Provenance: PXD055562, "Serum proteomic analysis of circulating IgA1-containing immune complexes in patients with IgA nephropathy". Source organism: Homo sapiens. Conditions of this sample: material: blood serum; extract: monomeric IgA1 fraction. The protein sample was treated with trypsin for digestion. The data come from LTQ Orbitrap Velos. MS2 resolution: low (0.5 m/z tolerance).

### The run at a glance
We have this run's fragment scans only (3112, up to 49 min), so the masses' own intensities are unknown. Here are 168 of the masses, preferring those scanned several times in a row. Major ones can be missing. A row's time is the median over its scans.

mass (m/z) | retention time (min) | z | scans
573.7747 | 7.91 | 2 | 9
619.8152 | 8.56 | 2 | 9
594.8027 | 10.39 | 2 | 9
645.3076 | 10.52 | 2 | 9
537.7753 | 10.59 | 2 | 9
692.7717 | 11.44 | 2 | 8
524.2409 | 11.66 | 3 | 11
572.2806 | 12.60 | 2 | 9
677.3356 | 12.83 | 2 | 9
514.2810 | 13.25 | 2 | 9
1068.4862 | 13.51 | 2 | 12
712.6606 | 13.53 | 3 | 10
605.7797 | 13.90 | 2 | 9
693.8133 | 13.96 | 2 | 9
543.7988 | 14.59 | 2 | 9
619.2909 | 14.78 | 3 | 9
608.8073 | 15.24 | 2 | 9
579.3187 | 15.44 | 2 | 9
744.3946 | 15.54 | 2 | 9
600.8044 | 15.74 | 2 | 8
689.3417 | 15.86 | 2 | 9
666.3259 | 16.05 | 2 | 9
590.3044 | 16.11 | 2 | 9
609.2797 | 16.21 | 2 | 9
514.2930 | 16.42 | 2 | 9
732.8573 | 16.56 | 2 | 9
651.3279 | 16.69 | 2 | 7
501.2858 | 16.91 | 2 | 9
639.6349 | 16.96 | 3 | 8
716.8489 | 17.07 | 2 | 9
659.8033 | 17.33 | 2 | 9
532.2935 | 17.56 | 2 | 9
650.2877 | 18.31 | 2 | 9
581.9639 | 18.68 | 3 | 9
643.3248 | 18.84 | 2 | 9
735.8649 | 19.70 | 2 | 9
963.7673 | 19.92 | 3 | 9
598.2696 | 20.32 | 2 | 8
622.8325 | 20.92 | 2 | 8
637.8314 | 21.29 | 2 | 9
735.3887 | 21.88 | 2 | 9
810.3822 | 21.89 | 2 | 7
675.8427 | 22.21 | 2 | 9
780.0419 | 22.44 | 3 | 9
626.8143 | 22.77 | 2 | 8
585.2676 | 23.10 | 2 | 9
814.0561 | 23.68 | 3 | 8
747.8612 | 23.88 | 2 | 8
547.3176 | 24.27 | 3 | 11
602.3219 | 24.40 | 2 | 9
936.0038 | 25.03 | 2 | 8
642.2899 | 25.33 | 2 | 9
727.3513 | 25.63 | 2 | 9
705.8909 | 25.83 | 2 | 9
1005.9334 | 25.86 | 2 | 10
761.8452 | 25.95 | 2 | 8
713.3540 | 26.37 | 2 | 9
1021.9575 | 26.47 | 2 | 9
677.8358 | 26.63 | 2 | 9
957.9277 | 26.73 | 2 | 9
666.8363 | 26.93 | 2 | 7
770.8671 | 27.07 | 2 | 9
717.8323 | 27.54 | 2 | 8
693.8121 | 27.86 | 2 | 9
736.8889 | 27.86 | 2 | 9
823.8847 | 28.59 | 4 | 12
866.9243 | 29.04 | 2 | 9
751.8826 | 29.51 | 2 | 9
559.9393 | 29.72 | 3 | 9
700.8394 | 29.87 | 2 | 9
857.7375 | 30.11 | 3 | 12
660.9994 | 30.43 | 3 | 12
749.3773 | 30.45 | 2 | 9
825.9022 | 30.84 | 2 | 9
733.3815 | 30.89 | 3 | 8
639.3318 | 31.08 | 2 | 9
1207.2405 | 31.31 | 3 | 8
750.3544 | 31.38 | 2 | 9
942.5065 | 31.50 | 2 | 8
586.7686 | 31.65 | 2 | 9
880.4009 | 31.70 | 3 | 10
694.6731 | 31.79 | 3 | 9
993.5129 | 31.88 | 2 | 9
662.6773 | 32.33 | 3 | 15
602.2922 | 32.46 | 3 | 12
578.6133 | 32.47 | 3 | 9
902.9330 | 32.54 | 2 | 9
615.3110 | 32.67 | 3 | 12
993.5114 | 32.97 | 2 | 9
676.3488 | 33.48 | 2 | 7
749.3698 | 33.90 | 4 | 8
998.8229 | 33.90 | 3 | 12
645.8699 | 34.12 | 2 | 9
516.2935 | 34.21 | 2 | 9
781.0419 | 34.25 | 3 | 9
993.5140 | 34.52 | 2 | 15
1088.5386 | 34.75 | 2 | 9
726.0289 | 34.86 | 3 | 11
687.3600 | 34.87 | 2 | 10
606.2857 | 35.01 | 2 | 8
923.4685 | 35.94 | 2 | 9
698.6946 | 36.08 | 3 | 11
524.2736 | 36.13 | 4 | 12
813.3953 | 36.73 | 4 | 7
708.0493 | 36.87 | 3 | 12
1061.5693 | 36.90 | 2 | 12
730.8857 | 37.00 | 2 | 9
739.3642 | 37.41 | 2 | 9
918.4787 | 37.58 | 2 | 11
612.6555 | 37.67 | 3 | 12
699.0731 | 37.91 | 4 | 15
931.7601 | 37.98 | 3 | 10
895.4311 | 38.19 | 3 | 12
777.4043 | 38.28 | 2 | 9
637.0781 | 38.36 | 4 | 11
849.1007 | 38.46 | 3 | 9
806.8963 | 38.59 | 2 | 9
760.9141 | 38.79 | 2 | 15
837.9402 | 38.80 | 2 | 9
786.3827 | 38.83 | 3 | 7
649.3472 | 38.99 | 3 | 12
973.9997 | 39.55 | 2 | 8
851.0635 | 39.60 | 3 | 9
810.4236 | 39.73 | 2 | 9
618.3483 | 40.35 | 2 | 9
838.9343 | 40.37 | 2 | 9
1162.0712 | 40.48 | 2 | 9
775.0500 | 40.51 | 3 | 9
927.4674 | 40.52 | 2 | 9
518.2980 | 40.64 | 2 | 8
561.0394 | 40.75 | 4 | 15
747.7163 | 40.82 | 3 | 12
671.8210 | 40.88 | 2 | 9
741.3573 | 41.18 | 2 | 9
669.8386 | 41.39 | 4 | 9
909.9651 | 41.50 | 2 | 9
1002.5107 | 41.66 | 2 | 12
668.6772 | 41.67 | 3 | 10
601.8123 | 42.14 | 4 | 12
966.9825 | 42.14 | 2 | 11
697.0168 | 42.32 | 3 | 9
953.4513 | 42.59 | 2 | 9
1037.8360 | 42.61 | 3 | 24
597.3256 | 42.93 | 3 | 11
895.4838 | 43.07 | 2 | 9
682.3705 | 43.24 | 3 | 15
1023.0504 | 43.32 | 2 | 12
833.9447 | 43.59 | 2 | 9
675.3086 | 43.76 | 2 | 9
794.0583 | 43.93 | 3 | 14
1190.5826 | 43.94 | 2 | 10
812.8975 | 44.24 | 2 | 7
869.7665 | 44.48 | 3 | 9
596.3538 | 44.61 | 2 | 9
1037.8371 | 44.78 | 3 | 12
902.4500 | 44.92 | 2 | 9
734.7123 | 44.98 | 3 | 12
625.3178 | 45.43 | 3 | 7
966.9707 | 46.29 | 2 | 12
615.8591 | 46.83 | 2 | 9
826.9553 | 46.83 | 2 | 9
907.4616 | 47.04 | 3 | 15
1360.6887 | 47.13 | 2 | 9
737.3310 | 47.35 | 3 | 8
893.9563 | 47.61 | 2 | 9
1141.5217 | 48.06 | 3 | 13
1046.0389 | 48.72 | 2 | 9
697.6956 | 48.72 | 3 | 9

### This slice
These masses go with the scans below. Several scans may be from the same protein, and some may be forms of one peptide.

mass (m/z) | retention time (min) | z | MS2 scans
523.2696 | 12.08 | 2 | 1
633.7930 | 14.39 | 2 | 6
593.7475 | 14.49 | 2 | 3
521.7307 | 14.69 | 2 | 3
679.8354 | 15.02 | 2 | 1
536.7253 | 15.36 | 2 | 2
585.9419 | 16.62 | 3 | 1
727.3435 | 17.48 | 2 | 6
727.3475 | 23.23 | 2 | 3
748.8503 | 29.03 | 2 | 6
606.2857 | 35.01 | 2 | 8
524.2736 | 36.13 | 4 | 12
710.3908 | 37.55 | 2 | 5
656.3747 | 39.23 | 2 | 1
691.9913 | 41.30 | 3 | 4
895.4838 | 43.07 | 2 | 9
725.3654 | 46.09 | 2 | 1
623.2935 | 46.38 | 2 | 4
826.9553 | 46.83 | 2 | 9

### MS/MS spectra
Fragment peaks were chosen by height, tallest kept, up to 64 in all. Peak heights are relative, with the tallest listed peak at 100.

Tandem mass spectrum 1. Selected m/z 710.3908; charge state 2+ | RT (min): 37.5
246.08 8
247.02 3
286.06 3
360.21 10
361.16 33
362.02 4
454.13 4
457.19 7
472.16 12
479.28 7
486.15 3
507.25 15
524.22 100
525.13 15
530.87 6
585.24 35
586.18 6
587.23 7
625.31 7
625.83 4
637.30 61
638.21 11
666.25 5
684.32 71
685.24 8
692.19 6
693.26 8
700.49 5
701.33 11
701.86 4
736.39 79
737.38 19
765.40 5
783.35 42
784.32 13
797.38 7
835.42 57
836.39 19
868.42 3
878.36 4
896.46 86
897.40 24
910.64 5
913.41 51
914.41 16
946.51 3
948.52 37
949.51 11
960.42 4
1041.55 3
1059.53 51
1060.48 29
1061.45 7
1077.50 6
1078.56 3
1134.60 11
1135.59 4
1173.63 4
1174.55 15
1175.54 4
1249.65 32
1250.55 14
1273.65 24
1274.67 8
Interpreted peaks:
246.08 y2
286.06 b3
361.16 y3
362.02 y3+i
454.13 b5-18
472.16 b5
507.25 y4-17
524.22 y4
525.13 y4+i
585.24 b6
586.18 b6+i
625.31 y11^2
637.30 y5
638.21 y5+i
666.25 b7-18
684.32 b7
685.24 b7+i
701.33 p-18^2
736.39 y6
737.38 y6+i
765.40 b8-18
783.35 b8
784.32 b8+i
835.42 y7
836.39 y7+i
868.42 a9
878.36 b9-18
896.46 b9
897.40 b9+i
948.52 y8
949.51 y8+i
1041.55 b10-18
1059.53 b10
1060.48 b10+i
1077.50 y9
1078.56 y9+i
1134.60 y10
1135.59 y10+i
1174.55 b11
1175.54 b11+i
1249.65 y11
1250.55 y11+i
1273.65 b12
1274.67 b12+i
Best hit: AVDGELVVLYDVK
Match confidence: 99%
Alternative assignments: -
From: Inter-alpha-trypsin inhibitor heavy chain H2 (ITIH2, P19823)

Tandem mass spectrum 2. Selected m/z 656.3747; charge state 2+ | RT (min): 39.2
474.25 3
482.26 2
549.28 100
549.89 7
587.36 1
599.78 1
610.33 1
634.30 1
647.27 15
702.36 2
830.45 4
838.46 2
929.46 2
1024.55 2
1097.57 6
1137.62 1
Interpreted peaks:
474.25 y3
482.26 b5
549.28 y9^2
587.36 y4
610.33 b6
647.27 p-18^2
830.45 y6
838.46 b8
1024.55 b9
1097.57 y9
1137.62 b10
Best hit: LTPAVQDLWLR
Match confidence: 99%
Alternative assignments: -
From: Immunoglobulin delta heavy chain (P0DOX3) (or a close relative)

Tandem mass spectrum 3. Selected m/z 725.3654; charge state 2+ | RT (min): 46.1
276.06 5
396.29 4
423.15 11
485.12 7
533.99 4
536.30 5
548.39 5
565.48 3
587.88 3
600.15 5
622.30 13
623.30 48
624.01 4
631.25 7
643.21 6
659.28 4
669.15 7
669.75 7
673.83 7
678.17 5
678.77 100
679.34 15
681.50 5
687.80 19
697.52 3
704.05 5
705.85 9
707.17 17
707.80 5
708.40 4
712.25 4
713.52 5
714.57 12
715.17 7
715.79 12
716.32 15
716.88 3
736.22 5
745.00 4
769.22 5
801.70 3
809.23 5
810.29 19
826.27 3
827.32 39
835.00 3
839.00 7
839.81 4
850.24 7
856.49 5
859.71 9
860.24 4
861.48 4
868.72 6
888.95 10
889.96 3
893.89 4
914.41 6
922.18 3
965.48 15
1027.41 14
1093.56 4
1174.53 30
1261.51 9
Interpreted peaks:
276.06 y3
423.15 y4
485.12 b4
536.30 y5
600.15 b5
623.30 y6
716.32 p-18^2
809.23 b7-18
810.29 b7-17
827.32 b7
914.41 b8
965.48 y9
1027.41 b9
1093.56 y10
1174.53 b10
1261.51 b11
Best hit: ENIQDNISLFSLG
Match confidence: 99%
Alternative assignments: -
From: Inter-alpha-trypsin inhibitor heavy chain H2 (ITIH2, P19823)

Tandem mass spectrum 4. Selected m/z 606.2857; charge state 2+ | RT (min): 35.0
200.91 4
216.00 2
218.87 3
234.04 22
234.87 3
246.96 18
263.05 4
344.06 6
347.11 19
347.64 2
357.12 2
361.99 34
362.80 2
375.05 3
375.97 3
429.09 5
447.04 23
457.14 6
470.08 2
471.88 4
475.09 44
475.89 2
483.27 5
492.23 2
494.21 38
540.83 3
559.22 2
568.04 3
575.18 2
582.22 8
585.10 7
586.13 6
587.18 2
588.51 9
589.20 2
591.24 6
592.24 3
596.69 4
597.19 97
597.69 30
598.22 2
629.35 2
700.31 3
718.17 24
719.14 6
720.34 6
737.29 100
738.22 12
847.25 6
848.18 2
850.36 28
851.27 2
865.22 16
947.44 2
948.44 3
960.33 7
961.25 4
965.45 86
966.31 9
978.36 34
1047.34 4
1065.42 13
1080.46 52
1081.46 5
Interpreted peaks:
216.00 y2-18
234.04 y2
246.96 b2
344.06 b3-18
347.11 y3
361.99 b3
362.80 b3+i
447.04 a4
457.14 b4-18
475.09 b4
475.89 b4+i
483.27 y8^2
494.21 y4
540.83 y9^2
575.18 a5
585.10 b5-18
591.24 y5-18
597.19 p-18^2
700.31 b6-18
718.17 b6
719.14 b6+i
737.29 y6
738.22 y6+i
847.25 b7-18
850.36 y7
851.27 y7+i
865.22 b7
947.44 y8-18
948.44 y8-17
960.33 b8-18
965.45 y8
966.31 y8+i
978.36 b8
1047.34 b9-18
1065.42 b9
1080.46 y9
1081.46 y9+i
Best hit: MDDLQDFLSK
Match confidence: 99%
Alternative assignments: -
From: Inter-alpha-trypsin inhibitor heavy chain H2 (ITIH2, P19823)

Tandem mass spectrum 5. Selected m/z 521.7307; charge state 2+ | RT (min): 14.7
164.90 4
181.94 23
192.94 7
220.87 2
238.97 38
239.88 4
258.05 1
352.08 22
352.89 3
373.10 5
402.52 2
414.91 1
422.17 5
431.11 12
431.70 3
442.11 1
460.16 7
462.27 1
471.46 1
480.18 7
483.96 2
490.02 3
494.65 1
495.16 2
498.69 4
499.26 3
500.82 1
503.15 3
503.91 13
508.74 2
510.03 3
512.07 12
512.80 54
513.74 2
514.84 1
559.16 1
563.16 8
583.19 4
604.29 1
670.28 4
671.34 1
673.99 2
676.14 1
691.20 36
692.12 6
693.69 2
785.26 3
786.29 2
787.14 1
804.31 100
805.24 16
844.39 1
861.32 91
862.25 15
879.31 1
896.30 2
Interpreted peaks:
181.94 y1
238.97 y2
352.08 y3
352.89 y3+i
373.10 b3
431.11 b8^2
460.16 b4
480.18 y4
512.80 p-18^2
563.16 b5
583.19 y5
670.28 y6
671.34 y6+i
691.20 b6
692.12 b6+i
785.26 y7
804.31 b7
805.24 b7+i
861.32 b8
862.25 b8+i
Best hit: KEDSCQLGY
Match confidence: 99%
Alternative assignments: -
From: Protein AMBP (AMBP, P02760)

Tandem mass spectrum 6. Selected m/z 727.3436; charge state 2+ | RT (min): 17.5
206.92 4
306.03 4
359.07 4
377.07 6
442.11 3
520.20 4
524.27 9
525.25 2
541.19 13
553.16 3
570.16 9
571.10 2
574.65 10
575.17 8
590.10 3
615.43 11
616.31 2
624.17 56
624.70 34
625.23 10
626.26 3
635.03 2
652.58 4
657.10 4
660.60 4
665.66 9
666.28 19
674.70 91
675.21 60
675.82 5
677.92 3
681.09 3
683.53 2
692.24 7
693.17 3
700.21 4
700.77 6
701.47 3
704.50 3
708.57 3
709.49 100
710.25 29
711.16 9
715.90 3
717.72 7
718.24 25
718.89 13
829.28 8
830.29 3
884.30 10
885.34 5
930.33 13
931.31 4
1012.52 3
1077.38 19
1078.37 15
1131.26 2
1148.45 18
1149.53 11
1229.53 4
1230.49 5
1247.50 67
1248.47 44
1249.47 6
Interpreted peaks:
206.92 y2
306.03 y3
359.07 y4-18
377.07 y4
442.11 b4
524.27 y5
525.25 y5+i
553.16 b5-17
570.16 b5
571.10 b5+i
625.23 y6
626.26 y6+i
700.21 a7
718.24 p-18^2
829.28 b8
830.29 b8+i
884.30 y9
885.34 y9+i
930.33 b9
931.31 b9+i
1012.52 y10
1077.38 b10
1078.37 b10+i
1148.45 b11
1149.53 b11+i
1229.53 b12-18
1230.49 b12-17
1247.50 b12
1248.47 b12+i
Best hit: QEPSQGTTTFAVTS
Match confidence: 99%
Alternative assignments: -
From: Immunoglobulin heavy constant alpha 1 (IGHA1, P01876)

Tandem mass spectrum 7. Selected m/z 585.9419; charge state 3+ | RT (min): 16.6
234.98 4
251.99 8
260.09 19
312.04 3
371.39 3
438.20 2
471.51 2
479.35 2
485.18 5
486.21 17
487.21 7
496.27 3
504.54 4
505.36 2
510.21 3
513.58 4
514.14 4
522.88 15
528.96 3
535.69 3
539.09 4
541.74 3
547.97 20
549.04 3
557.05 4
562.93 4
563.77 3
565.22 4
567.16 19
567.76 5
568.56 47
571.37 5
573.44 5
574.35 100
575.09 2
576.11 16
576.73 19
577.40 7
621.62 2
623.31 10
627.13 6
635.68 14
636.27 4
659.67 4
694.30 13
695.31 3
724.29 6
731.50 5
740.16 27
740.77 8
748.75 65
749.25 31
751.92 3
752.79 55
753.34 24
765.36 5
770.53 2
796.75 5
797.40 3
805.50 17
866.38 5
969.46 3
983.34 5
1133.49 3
Interpreted peaks:
234.98 b2-17
251.99 b2
260.09 y2
438.20 b4
485.18 y9^2
486.21 y4
522.88 b10-18^2
535.69 y10^2
539.09 b5
547.97 y15^3
567.16 b11^2
623.31 y5
635.68 b12^2
659.67 y12^2
694.30 y6
695.31 y6+i
724.29 y13^2
740.16 b14-18^2 or b14-17^2
748.75 b14^2
752.79 y14^2
765.36 y7
805.50 b15^2
866.38 y8
969.46 y9
1133.49 b11
Best hit: NHGETFTCTAAHPELK
Match confidence: 99%
Alternative assignments: -
From: Immunoglobulin heavy constant alpha 2 (IGHA2, P01877) (or a close relative)

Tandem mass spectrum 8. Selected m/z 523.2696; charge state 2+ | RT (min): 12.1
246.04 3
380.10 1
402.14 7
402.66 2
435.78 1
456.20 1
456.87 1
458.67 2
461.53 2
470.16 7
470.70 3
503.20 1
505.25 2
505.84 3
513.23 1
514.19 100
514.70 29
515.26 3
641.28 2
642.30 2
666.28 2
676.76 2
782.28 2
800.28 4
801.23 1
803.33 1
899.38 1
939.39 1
Interpreted peaks:
246.04 y2
402.14 y6^2
514.19 p-18^2
666.28 y5
782.28 b6-18
800.28 b6
801.23 b6+i
Best hit: ELHYQEVK
Match confidence: 99%
Alternative assignments: -
From: Inter-alpha-trypsin inhibitor heavy chain H2 (ITIH2, P19823)

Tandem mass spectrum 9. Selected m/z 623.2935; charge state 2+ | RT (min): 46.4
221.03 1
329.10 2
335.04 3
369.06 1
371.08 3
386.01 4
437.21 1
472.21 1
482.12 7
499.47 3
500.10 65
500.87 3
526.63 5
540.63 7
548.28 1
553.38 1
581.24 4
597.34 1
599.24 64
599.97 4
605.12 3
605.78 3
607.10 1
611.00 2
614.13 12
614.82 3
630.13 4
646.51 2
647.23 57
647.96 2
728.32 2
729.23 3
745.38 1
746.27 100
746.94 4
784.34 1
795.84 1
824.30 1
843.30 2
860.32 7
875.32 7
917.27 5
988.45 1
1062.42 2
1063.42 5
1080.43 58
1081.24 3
Interpreted peaks:
329.10 y2
371.08 b4
386.01 y3
500.10 y4 or b5
581.24 b6-18
599.24 b6
614.13 p-18^2
630.13 y5-17
647.23 y5
746.27 y6
860.32 b8
875.32 y7
917.27 b9
1062.42 b10-18
1063.42 b10-17
1080.43 b10
1081.24 b10+i
Best hit: AGELEVFNGYF
Match confidence: 99%
Alternative assignments: -
From: Inter-alpha-trypsin inhibitor heavy chain H2 (ITIH2, P19823)

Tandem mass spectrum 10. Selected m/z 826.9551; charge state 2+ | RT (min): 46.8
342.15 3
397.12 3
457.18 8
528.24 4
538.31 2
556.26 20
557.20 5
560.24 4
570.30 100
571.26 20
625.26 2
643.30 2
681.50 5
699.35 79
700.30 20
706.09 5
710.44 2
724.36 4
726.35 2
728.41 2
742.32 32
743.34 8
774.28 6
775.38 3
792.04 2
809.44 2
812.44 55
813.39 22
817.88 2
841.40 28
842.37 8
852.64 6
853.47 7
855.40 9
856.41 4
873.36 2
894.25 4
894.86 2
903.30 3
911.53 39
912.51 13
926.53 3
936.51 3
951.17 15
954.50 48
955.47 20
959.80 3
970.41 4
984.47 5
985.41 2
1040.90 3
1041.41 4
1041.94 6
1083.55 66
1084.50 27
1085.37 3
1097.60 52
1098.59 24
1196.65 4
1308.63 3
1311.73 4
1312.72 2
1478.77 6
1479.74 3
Interpreted peaks:
342.15 b3
457.18 b4
528.24 a5
538.31 b5-18
556.26 b5
557.20 b5+i
570.30 y5
571.26 y5+i
699.35 y6
700.30 y6+i
724.36 b6-18
742.32 b6
743.34 b6+i
812.44 y7
813.39 y7+i
817.88 p-18^2
841.40 b7
842.37 b7+i
911.53 y8
912.51 y8+i
926.53 a8
936.51 b8-18
954.50 b8
955.47 b8+i
1083.55 b9
1084.50 b9+i
1097.60 y9
1098.59 y9+i
1196.65 y10
1308.63 b11
1311.73 y11
1312.72 y11+i
1478.77 b13
1479.74 b13+i
Best hit: LEVDVWVIEPQGLR
Match confidence: 99%
Alternative assignments: -
From: Inter-alpha-trypsin inhibitor heavy chain H2 (ITIH2, P19823)

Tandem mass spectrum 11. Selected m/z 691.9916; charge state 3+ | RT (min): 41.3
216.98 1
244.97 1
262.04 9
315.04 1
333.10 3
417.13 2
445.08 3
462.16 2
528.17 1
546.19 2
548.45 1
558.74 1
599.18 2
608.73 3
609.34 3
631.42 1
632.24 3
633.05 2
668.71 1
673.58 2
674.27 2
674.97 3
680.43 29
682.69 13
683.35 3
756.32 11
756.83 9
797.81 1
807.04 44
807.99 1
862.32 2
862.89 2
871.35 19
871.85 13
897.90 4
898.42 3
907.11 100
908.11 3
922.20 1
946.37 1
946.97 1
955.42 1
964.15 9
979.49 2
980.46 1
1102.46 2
Interpreted peaks:
262.04 b2
333.10 b3
445.08 b4-17
546.19 b5-17
680.43 y6
682.69 y12^2
756.32 y13^2
807.04 y14^2
862.32 y15-18^2
871.35 y15^2
897.90 y16-18^2
907.11 y16^2
964.15 y17^2
979.49 y9
980.46 y9+i
Best hit: FNAETFTFHADICTLSEK
Match confidence: 99%
Alternative assignments: -
From: Albumin (ALB, P02768)

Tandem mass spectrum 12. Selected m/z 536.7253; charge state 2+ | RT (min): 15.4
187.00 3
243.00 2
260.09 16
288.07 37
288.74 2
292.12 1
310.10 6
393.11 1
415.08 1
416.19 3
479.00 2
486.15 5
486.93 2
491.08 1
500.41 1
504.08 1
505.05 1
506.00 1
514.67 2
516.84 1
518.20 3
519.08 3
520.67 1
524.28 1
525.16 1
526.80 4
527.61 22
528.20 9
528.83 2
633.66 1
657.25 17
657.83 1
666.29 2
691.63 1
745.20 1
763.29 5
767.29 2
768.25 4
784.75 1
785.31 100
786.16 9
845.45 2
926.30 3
Interpreted peaks:
260.09 a2
288.07 b2
310.10 y2
416.19 b3
486.15 y7^2
527.61 p-18^2
657.25 y5
763.29 b6
768.25 y6-17
785.31 y6
786.16 y6+i
926.30 b7
Best hit: TWQDCEYK
Match confidence: 99%
Alternative assignments: -
From: Kininogen-1 (KNG1, P01042)

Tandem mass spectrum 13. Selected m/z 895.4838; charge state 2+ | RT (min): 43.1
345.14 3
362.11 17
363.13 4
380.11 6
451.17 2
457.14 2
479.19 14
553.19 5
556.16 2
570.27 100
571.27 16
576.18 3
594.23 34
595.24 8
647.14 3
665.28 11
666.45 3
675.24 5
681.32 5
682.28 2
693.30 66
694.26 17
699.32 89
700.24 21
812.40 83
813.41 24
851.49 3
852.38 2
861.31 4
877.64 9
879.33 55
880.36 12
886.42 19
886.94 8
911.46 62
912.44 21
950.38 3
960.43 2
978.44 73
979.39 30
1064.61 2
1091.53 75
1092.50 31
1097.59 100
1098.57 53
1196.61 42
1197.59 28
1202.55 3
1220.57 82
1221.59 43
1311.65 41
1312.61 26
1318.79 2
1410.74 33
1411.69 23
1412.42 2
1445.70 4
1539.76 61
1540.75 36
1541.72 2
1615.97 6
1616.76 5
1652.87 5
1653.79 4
Compared with scan 10, this peptide measures about 137.06 Da heavier. Recurring here: that scan's y5, y6, y7, y8, y9, y10 and y11. Moved by the same mass: that scan's b3 to 479.19 (b4 here), b4 to 594.23 (b5 here), b5 to 693.30 (b6 here), b6 to 879.33 (b7 here), b7 to 978.44 (b8 here).
Interpreted peaks:
345.14 y3
362.11 b3-18
380.11 b3
451.17 a4
479.19 b4
553.19 y5-17
570.27 y5
571.27 y5+i
576.18 b5-18
594.23 b5
595.24 b5+i
665.28 a6
675.24 b6-18
681.32 y6-18
693.30 b6
694.26 b6+i
699.32 y6
700.24 y6+i
812.40 y7
813.41 y7+i
851.49 a7
861.31 b7-18
879.33 b7
880.36 b7+i
886.42 p-18^2
911.46 y8
912.44 y8+i
950.38 a8
960.43 b8-18
978.44 b8
979.39 b8+i
1091.53 b9
1092.50 b9+i
1097.59 y9
1098.57 y9+i
1196.61 y10
1197.59 y10+i
1202.55 b10-18
1220.57 b10
1221.59 b10+i
1311.65 y11
1312.61 y11+i
1410.74 y12
1411.69 y12+i
1445.70 b12
1539.76 y13
1540.75 y13+i
1615.97 b14
1652.87 y14
1653.79 y14+i
Best hit: HLEVDVWVIEPQGLR
Match confidence: 99%
Alternative assignments: -
From: Inter-alpha-trypsin inhibitor heavy chain H2 (ITIH2, P19823)

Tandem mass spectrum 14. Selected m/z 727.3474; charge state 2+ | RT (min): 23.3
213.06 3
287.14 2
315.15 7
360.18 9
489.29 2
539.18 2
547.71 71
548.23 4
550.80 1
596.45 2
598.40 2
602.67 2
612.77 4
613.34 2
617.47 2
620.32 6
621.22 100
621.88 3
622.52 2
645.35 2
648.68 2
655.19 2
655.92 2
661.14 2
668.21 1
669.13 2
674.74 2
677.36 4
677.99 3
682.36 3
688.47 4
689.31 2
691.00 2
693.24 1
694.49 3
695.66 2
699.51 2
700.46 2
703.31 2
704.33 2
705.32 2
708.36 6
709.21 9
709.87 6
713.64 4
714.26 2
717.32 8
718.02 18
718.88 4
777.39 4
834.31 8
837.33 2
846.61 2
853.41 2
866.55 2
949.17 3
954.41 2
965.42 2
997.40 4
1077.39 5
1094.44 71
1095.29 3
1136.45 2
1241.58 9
Interpreted peaks:
213.06 b2
360.18 b3
489.29 y5
547.71 y11^2
620.32 b5
621.22 y12^2
677.36 b6
677.99 y13^2
717.32 b7-17
718.02 p-18^2
777.39 y8
834.31 y9
837.33 b8
965.42 b9
997.40 y10
1077.39 y11-17
1094.44 y11
1095.29 y11+i
1136.45 b11
1241.58 y12
Best hit: VLFPYGGCQGNGNK
Match confidence: 99%
Alternative assignments: -
From: Protein AMBP (AMBP, P02760)

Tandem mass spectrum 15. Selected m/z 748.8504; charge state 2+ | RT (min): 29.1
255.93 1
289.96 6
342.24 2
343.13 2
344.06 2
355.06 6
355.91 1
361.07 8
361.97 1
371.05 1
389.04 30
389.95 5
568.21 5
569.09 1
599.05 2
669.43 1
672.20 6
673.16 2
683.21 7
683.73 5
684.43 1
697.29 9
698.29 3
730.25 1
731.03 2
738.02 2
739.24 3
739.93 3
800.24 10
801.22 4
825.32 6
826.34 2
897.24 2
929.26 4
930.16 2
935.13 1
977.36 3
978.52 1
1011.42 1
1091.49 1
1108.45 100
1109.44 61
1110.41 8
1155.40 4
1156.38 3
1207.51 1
Interpreted peaks:
289.96 b3
342.24 y3
361.07 a4
371.05 b4-18
389.04 b4
389.95 b4+i
568.21 y5
569.09 y5+i
672.20 b7
673.16 b7+i
697.29 y6
698.29 y6+i
739.93 p-18^2
800.24 b8
801.22 b8+i
825.32 y7
826.34 y7+i
929.26 b9
930.16 b9+i
1108.45 y10
1109.44 y10+i
1155.40 b11
1156.38 b11+i
Best hit: GECVPGEQEPEPIL
Match confidence: 99%
Alternative assignments: -
From: Protein AMBP (AMBP, P02760)

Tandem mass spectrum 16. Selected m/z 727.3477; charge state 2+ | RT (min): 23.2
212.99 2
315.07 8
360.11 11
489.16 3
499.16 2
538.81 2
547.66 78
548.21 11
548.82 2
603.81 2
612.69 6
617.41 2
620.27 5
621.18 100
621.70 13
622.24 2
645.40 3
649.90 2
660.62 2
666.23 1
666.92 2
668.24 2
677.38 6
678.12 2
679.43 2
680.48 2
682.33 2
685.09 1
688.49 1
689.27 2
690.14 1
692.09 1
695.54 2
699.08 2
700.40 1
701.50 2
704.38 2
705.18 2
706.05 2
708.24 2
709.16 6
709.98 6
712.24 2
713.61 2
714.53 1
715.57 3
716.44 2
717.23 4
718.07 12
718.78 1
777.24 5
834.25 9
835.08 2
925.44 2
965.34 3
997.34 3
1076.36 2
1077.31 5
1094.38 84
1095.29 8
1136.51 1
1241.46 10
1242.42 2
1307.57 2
Same precursor as scan 14 and at about the same time. The peaks in common include that scan's y5, y8, y9, y10, y11, y11^2, y12 and y12^2.
Interpreted peaks:
360.11 b3
489.16 y5
547.66 y11^2
617.41 y6
620.27 b5
621.18 y12^2
677.38 b6
718.07 p-18^2
777.24 y8
834.25 y9
835.08 y9+i
965.34 b9
997.34 y10
1076.36 y11-18
1077.31 y11-17
1094.38 y11
1095.29 y11+i
1241.46 y12
1242.42 y12+i
Best hit: VLFPYGGCQGNGNK
Match confidence: 99%
Alternative assignments: -
From: Protein AMBP (AMBP, P02760)

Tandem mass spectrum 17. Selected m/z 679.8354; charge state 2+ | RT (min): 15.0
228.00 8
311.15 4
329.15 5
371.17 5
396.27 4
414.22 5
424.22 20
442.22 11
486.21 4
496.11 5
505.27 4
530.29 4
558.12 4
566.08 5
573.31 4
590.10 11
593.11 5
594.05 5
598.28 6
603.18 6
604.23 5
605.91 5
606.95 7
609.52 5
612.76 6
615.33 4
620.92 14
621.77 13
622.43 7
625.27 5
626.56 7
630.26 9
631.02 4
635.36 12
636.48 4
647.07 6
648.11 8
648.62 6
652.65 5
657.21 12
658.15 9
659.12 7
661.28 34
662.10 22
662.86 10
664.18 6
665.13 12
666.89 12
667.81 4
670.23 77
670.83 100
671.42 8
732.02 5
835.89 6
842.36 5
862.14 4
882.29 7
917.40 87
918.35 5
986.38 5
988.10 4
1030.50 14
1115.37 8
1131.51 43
Interpreted peaks:
228.00 b2
311.15 b3-18
329.15 b3
414.22 a4
424.22 b4-18
442.22 b4
630.26 y11^2
670.83 p-18^2
917.40 y8
918.35 y8+i
986.38 b9
1030.50 y9
1115.37 b10
1131.51 y10
Best hit: VQTLPQTCDEPK
Match confidence: 99%
Alternative assignments: -
From: Alpha-2-macroglobulin (A2M, P01023)

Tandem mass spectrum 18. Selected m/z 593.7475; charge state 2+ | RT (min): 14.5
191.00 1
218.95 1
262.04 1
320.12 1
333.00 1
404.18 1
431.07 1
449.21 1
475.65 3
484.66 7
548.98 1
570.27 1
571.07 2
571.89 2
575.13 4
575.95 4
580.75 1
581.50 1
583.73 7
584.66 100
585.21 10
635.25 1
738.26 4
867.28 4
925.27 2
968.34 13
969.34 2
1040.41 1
Interpreted peaks:
320.12 b3
404.18 y4
449.21 b4
475.65 y9-18^2
484.66 y9^2
584.66 p-18^2
738.26 y7
867.28 y8
925.27 b9
968.34 y9
969.34 y9+i
Best hit: AFTECCQAADK
Match confidence: 99%
Alternative assignments: -
From: Albumin (ALB, P02768)

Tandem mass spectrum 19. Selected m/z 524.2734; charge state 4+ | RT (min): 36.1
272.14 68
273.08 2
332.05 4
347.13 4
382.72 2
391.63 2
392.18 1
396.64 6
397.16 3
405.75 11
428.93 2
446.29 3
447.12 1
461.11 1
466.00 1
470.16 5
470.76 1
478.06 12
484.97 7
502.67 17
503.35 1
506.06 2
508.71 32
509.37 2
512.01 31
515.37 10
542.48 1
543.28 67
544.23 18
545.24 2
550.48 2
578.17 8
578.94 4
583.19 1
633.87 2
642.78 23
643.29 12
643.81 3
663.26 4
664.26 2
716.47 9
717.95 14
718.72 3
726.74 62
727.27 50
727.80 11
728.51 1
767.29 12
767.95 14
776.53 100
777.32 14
Interpreted peaks:
272.14 y5^2
347.13 y3
405.75 b7^2
446.29 y4
470.16 b8^2
478.06 y13^3
512.01 y14^3 or b14-18^3
543.28 y5
544.23 y5+i
578.17 y11^2
633.87 y12-18^2
642.78 y12^2
663.26 b6
664.26 b6+i
716.47 y13^2
717.95 b13-18^2
726.74 b13^2
767.29 y14^2 or b14-18^2
776.53 b14^2
Best hit: LHVPDTFEGHFDGVPVISK
Match confidence: 99%
Alternative assignments: -
From: Inter-alpha-trypsin inhibitor heavy chain H2 (ITIH2, P19823)

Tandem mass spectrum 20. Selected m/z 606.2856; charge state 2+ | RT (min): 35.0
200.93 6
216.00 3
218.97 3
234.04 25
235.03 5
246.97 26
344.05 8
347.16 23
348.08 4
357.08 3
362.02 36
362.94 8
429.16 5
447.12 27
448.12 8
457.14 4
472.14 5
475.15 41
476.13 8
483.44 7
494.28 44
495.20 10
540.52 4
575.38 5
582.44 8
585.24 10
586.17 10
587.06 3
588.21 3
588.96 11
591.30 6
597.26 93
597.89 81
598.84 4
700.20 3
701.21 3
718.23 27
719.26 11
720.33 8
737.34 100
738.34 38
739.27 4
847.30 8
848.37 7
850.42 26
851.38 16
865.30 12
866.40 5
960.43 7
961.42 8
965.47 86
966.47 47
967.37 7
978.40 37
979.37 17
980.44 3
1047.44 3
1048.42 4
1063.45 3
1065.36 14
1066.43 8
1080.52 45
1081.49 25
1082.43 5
The same precursor as scan 4 and at about the same time. Recurring here: that scan's b9, y2, y3, y4, y6, y7, y8 and y9.
Interpreted peaks:
216.00 y2-18
218.97 a2
234.04 y2
246.97 b2
344.05 b3-18
347.16 y3
362.02 b3
362.94 b3+i
447.12 a4
457.14 b4-18
475.15 b4
476.13 b4+i
494.28 y4
495.20 y4+i
585.24 b5-18
586.17 b5-17
587.06 b5-17+i
591.30 y5-18
597.26 p-18^2
700.20 b6-18
701.21 b6-17
718.23 b6
719.26 b6+i
737.34 y6
738.34 y6+i
847.30 b7-18
850.42 y7
851.38 y7+i
865.30 b7
866.40 b7+i
960.43 b8-18
961.42 b8-17
965.47 y8
966.47 y8+i
978.40 b8
979.37 b8+i
1047.44 b9-18
1048.42 b9-17
1063.45 y9-17
1065.36 b9
1066.43 b9+i
1080.52 y9
1081.49 y9+i
Best hit: MDDLQDFLSK
Match confidence: 99%
Alternative assignments: -
From: Inter-alpha-trypsin inhibitor heavy chain H2 (ITIH2, P19823)

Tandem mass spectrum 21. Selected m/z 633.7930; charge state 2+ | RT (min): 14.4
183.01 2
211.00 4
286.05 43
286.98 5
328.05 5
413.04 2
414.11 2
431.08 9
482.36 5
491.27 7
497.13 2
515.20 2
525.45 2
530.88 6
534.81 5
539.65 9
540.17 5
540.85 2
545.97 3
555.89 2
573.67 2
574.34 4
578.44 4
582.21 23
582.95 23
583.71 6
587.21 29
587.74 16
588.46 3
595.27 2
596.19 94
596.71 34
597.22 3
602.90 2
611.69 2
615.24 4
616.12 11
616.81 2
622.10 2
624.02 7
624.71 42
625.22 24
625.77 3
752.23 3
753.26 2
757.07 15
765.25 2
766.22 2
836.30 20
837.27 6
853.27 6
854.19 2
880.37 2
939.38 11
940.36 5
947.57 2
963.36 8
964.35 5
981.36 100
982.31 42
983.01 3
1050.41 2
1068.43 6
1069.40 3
Interpreted peaks:
286.05 y3
328.05 b3
413.04 b4-18
431.08 b4
497.13 y5-18
515.20 y5
534.81 y10^2
539.65 b10^2
587.21 a6 or b11-18^2
596.19 b11^2
615.24 b6
624.71 p-18^2
752.23 b7
753.26 b7+i
836.30 y8
837.27 y8+i
853.27 b8
854.19 b8+i
939.38 y9
940.36 y9+i
963.36 b9-18
981.36 b9
982.31 b9+i
1068.43 y10
1069.40 y10+i
Best hit: TPECPSHTQPLG
Match confidence: 99%
Alternative assignments: -
From: Immunoglobulin delta heavy chain (P0DOX3) (or a close relative)

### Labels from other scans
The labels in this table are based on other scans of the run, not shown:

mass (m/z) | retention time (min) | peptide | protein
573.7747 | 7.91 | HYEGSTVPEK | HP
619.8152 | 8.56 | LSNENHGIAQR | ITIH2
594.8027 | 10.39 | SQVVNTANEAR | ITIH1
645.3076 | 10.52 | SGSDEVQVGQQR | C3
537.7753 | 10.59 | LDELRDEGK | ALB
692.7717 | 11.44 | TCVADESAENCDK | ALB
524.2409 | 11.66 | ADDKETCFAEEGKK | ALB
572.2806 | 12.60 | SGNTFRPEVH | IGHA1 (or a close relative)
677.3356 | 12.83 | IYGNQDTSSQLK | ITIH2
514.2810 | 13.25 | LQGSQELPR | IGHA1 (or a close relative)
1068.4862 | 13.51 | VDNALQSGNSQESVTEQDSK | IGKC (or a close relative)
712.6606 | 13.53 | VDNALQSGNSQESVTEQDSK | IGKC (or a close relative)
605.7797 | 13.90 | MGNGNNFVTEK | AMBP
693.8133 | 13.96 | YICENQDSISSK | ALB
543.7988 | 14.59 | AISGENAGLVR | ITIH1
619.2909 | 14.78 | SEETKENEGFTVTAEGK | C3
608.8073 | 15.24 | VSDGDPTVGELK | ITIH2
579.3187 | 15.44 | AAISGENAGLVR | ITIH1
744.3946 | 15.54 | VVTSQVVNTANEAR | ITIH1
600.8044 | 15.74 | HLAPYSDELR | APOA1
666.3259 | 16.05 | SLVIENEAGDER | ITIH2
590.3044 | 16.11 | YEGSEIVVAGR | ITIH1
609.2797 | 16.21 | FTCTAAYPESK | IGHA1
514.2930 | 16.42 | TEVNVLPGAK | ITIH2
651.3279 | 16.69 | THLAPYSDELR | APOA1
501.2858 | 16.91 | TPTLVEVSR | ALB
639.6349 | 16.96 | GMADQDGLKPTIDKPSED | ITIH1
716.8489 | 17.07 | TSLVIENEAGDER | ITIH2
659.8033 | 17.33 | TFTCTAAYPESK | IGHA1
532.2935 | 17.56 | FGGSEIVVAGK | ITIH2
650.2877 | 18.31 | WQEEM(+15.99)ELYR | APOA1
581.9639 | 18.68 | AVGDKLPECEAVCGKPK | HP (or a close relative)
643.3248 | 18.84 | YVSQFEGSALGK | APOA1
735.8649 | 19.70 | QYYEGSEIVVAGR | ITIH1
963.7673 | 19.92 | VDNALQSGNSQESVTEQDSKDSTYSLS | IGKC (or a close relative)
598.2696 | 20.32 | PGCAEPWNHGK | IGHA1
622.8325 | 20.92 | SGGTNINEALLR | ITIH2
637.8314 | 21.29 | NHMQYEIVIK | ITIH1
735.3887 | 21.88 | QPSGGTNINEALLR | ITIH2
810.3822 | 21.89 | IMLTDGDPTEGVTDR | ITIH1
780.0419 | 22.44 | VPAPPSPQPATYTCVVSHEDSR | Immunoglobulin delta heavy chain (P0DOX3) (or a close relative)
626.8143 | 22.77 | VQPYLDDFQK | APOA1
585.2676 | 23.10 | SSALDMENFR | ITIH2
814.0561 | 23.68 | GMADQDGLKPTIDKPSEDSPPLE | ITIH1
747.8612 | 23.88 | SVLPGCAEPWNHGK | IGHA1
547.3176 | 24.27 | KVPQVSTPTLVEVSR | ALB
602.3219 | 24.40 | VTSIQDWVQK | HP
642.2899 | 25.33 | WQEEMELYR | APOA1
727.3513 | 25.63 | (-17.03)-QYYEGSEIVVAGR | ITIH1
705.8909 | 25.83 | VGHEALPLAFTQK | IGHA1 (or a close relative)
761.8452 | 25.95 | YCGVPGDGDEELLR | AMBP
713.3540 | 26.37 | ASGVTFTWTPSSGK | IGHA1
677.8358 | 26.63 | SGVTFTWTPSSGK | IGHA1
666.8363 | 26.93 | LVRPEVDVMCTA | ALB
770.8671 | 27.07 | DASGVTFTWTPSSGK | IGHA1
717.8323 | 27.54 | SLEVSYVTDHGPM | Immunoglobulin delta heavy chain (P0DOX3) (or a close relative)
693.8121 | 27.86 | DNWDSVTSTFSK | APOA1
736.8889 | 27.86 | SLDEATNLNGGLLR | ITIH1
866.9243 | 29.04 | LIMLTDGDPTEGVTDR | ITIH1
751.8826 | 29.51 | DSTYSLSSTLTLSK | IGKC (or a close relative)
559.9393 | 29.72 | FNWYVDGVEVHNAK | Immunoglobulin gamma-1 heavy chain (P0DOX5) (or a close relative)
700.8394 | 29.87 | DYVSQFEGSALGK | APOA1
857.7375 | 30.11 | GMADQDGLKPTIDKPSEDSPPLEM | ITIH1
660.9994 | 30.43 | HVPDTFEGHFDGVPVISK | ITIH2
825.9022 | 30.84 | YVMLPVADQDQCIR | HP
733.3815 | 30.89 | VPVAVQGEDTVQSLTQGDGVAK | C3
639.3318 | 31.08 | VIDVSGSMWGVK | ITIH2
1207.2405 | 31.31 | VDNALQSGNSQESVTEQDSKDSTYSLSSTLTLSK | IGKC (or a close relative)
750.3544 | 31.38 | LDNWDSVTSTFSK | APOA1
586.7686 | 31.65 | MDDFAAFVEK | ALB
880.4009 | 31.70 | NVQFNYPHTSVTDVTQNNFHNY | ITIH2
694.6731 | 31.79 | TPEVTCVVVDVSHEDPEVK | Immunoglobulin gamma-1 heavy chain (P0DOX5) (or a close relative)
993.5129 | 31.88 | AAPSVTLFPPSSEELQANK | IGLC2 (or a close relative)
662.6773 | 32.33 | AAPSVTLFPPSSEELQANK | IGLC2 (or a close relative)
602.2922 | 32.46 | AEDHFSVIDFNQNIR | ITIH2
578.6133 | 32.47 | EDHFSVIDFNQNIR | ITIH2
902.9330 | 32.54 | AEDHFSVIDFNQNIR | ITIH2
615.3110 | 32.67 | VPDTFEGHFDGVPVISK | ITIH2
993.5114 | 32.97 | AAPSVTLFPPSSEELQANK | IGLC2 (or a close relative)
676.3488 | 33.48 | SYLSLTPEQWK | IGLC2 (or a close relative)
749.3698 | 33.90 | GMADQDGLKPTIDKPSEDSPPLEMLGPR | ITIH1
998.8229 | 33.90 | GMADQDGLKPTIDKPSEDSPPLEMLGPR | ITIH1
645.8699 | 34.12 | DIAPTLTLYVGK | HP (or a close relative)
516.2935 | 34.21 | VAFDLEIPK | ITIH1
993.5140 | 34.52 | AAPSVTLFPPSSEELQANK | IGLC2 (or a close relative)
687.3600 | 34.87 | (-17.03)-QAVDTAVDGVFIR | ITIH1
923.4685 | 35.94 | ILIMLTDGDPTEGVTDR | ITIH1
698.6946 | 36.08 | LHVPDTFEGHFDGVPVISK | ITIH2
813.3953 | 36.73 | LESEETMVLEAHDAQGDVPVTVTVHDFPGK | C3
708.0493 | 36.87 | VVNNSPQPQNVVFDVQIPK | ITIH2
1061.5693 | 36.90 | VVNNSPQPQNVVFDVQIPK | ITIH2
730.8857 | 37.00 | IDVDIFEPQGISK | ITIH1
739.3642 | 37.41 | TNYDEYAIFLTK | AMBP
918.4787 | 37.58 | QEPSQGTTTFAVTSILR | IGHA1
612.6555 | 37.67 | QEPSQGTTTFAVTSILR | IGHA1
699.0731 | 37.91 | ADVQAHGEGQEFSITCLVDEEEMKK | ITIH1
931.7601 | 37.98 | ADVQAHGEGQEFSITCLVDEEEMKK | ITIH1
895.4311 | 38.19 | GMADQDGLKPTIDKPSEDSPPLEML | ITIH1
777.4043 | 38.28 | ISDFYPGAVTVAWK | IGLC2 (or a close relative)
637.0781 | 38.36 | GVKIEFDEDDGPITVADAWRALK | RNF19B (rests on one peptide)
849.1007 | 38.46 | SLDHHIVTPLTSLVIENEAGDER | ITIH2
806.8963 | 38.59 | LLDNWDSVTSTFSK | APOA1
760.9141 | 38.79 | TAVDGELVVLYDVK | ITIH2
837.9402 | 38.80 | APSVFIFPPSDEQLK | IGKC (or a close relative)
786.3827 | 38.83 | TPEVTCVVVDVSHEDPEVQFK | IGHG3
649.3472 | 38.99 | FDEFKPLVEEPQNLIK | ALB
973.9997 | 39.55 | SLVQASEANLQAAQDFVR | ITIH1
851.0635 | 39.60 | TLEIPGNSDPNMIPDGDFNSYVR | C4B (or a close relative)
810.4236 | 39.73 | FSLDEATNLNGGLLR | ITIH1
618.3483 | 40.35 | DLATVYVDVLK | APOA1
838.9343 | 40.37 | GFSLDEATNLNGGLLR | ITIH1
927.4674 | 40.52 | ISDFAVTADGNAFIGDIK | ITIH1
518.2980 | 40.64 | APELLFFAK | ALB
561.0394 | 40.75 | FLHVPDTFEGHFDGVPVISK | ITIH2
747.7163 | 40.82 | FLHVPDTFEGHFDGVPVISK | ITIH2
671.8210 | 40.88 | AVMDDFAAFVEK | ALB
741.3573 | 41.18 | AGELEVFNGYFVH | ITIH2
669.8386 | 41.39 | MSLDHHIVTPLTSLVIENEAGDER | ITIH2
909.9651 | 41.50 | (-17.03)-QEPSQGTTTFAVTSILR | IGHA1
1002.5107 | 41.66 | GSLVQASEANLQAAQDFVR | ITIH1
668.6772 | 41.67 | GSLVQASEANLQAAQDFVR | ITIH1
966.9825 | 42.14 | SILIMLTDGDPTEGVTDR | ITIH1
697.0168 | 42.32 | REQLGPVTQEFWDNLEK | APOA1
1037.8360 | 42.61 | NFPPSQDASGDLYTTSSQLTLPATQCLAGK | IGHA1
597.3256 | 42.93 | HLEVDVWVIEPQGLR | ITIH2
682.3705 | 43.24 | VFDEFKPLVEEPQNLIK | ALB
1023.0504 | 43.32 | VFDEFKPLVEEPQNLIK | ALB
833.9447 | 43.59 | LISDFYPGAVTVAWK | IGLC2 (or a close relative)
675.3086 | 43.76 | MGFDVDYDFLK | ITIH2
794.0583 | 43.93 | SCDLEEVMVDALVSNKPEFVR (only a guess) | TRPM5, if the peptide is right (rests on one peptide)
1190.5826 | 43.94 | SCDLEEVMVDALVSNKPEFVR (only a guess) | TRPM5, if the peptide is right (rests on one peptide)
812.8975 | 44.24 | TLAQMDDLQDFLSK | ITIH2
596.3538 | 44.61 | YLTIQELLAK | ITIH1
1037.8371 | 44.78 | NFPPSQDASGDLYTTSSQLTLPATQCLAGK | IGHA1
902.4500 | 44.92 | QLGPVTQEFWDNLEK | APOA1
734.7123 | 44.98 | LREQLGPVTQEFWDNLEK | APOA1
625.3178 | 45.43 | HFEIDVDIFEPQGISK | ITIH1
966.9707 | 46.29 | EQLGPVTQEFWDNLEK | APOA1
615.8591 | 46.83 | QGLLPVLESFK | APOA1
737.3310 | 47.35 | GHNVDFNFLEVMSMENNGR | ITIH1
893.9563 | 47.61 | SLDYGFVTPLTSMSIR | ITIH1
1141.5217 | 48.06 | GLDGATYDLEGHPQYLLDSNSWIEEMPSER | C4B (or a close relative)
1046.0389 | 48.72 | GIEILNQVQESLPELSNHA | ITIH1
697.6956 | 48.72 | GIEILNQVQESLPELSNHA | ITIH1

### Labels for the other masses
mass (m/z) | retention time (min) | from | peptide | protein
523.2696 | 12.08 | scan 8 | ELHYQEVK | ITIH2
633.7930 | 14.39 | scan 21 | TPECPSHTQPLG | Immunoglobulin delta heavy chain (P0DOX3) (or a close relative)
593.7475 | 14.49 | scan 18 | AFTECCQAADK | ALB
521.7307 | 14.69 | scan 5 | KEDSCQLGY | AMBP
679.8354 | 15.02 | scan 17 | VQTLPQTCDEPK | A2M
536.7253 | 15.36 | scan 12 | TWQDCEYK | KNG1
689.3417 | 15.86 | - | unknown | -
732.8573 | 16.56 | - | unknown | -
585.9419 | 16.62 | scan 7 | NHGETFTCTAAHPELK | IGHA2 (or a close relative)
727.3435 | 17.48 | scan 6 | QEPSQGTTTFAVTS | IGHA1
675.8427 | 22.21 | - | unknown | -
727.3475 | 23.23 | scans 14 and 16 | VLFPYGGCQGNGNK | AMBP
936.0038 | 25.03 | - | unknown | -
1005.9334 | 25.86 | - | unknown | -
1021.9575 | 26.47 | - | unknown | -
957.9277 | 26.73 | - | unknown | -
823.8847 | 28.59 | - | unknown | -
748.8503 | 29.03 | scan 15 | GECVPGEQEPEPIL | AMBP
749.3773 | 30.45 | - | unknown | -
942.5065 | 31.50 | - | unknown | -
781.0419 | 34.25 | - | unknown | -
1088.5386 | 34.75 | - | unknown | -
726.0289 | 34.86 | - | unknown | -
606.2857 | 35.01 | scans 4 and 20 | MDDLQDFLSK | ITIH2
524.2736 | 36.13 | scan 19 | LHVPDTFEGHFDGVPVISK | ITIH2
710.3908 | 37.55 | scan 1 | AVDGELVVLYDVK | ITIH2
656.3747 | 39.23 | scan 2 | LTPAVQDLWLR | Immunoglobulin delta heavy chain (P0DOX3) (or a close relative)
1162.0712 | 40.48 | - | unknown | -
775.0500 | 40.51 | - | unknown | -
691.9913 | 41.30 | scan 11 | FNAETFTFHADICTLSEK | ALB
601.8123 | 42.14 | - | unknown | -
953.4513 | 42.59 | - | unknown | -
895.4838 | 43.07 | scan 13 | HLEVDVWVIEPQGLR | ITIH2
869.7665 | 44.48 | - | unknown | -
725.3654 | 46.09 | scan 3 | ENIQDNISLFSLG | ITIH2
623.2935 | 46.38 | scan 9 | AGELEVFNGYF | ITIH2
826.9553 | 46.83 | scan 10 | LEVDVWVIEPQGLR | ITIH2
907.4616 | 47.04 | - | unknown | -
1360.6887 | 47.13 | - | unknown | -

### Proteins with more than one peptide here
- Scans 1, 3, 4, 8, 9, 10, 13, 19 and 20: 8 peptides of Inter-alpha-trypsin inhibitor heavy chain H2 (ITIH2, P19823). These scans cover residues 180-187, 208-222, 224-242, 268-280, 285-295, 440-452 and 562-571 of its 946 residues.
- Scans 2 and 21: 2 peptides of Immunoglobulin delta heavy chain (P0DOX3). These scans cover residues 287-298 and 302-312 of its 512 residues. Each could also come from a close relative.
- Scans 5, 14, 15 and 16: 3 peptides of Protein AMBP (AMBP, P02760). These scans cover residues 186-199, 227-235 and 313-326 of its 352 residues.
- Scans 11 and 18: 2 peptides of Albumin (ALB, P02768). These scans cover residues 188-198 and 526-543 of its 609 residues.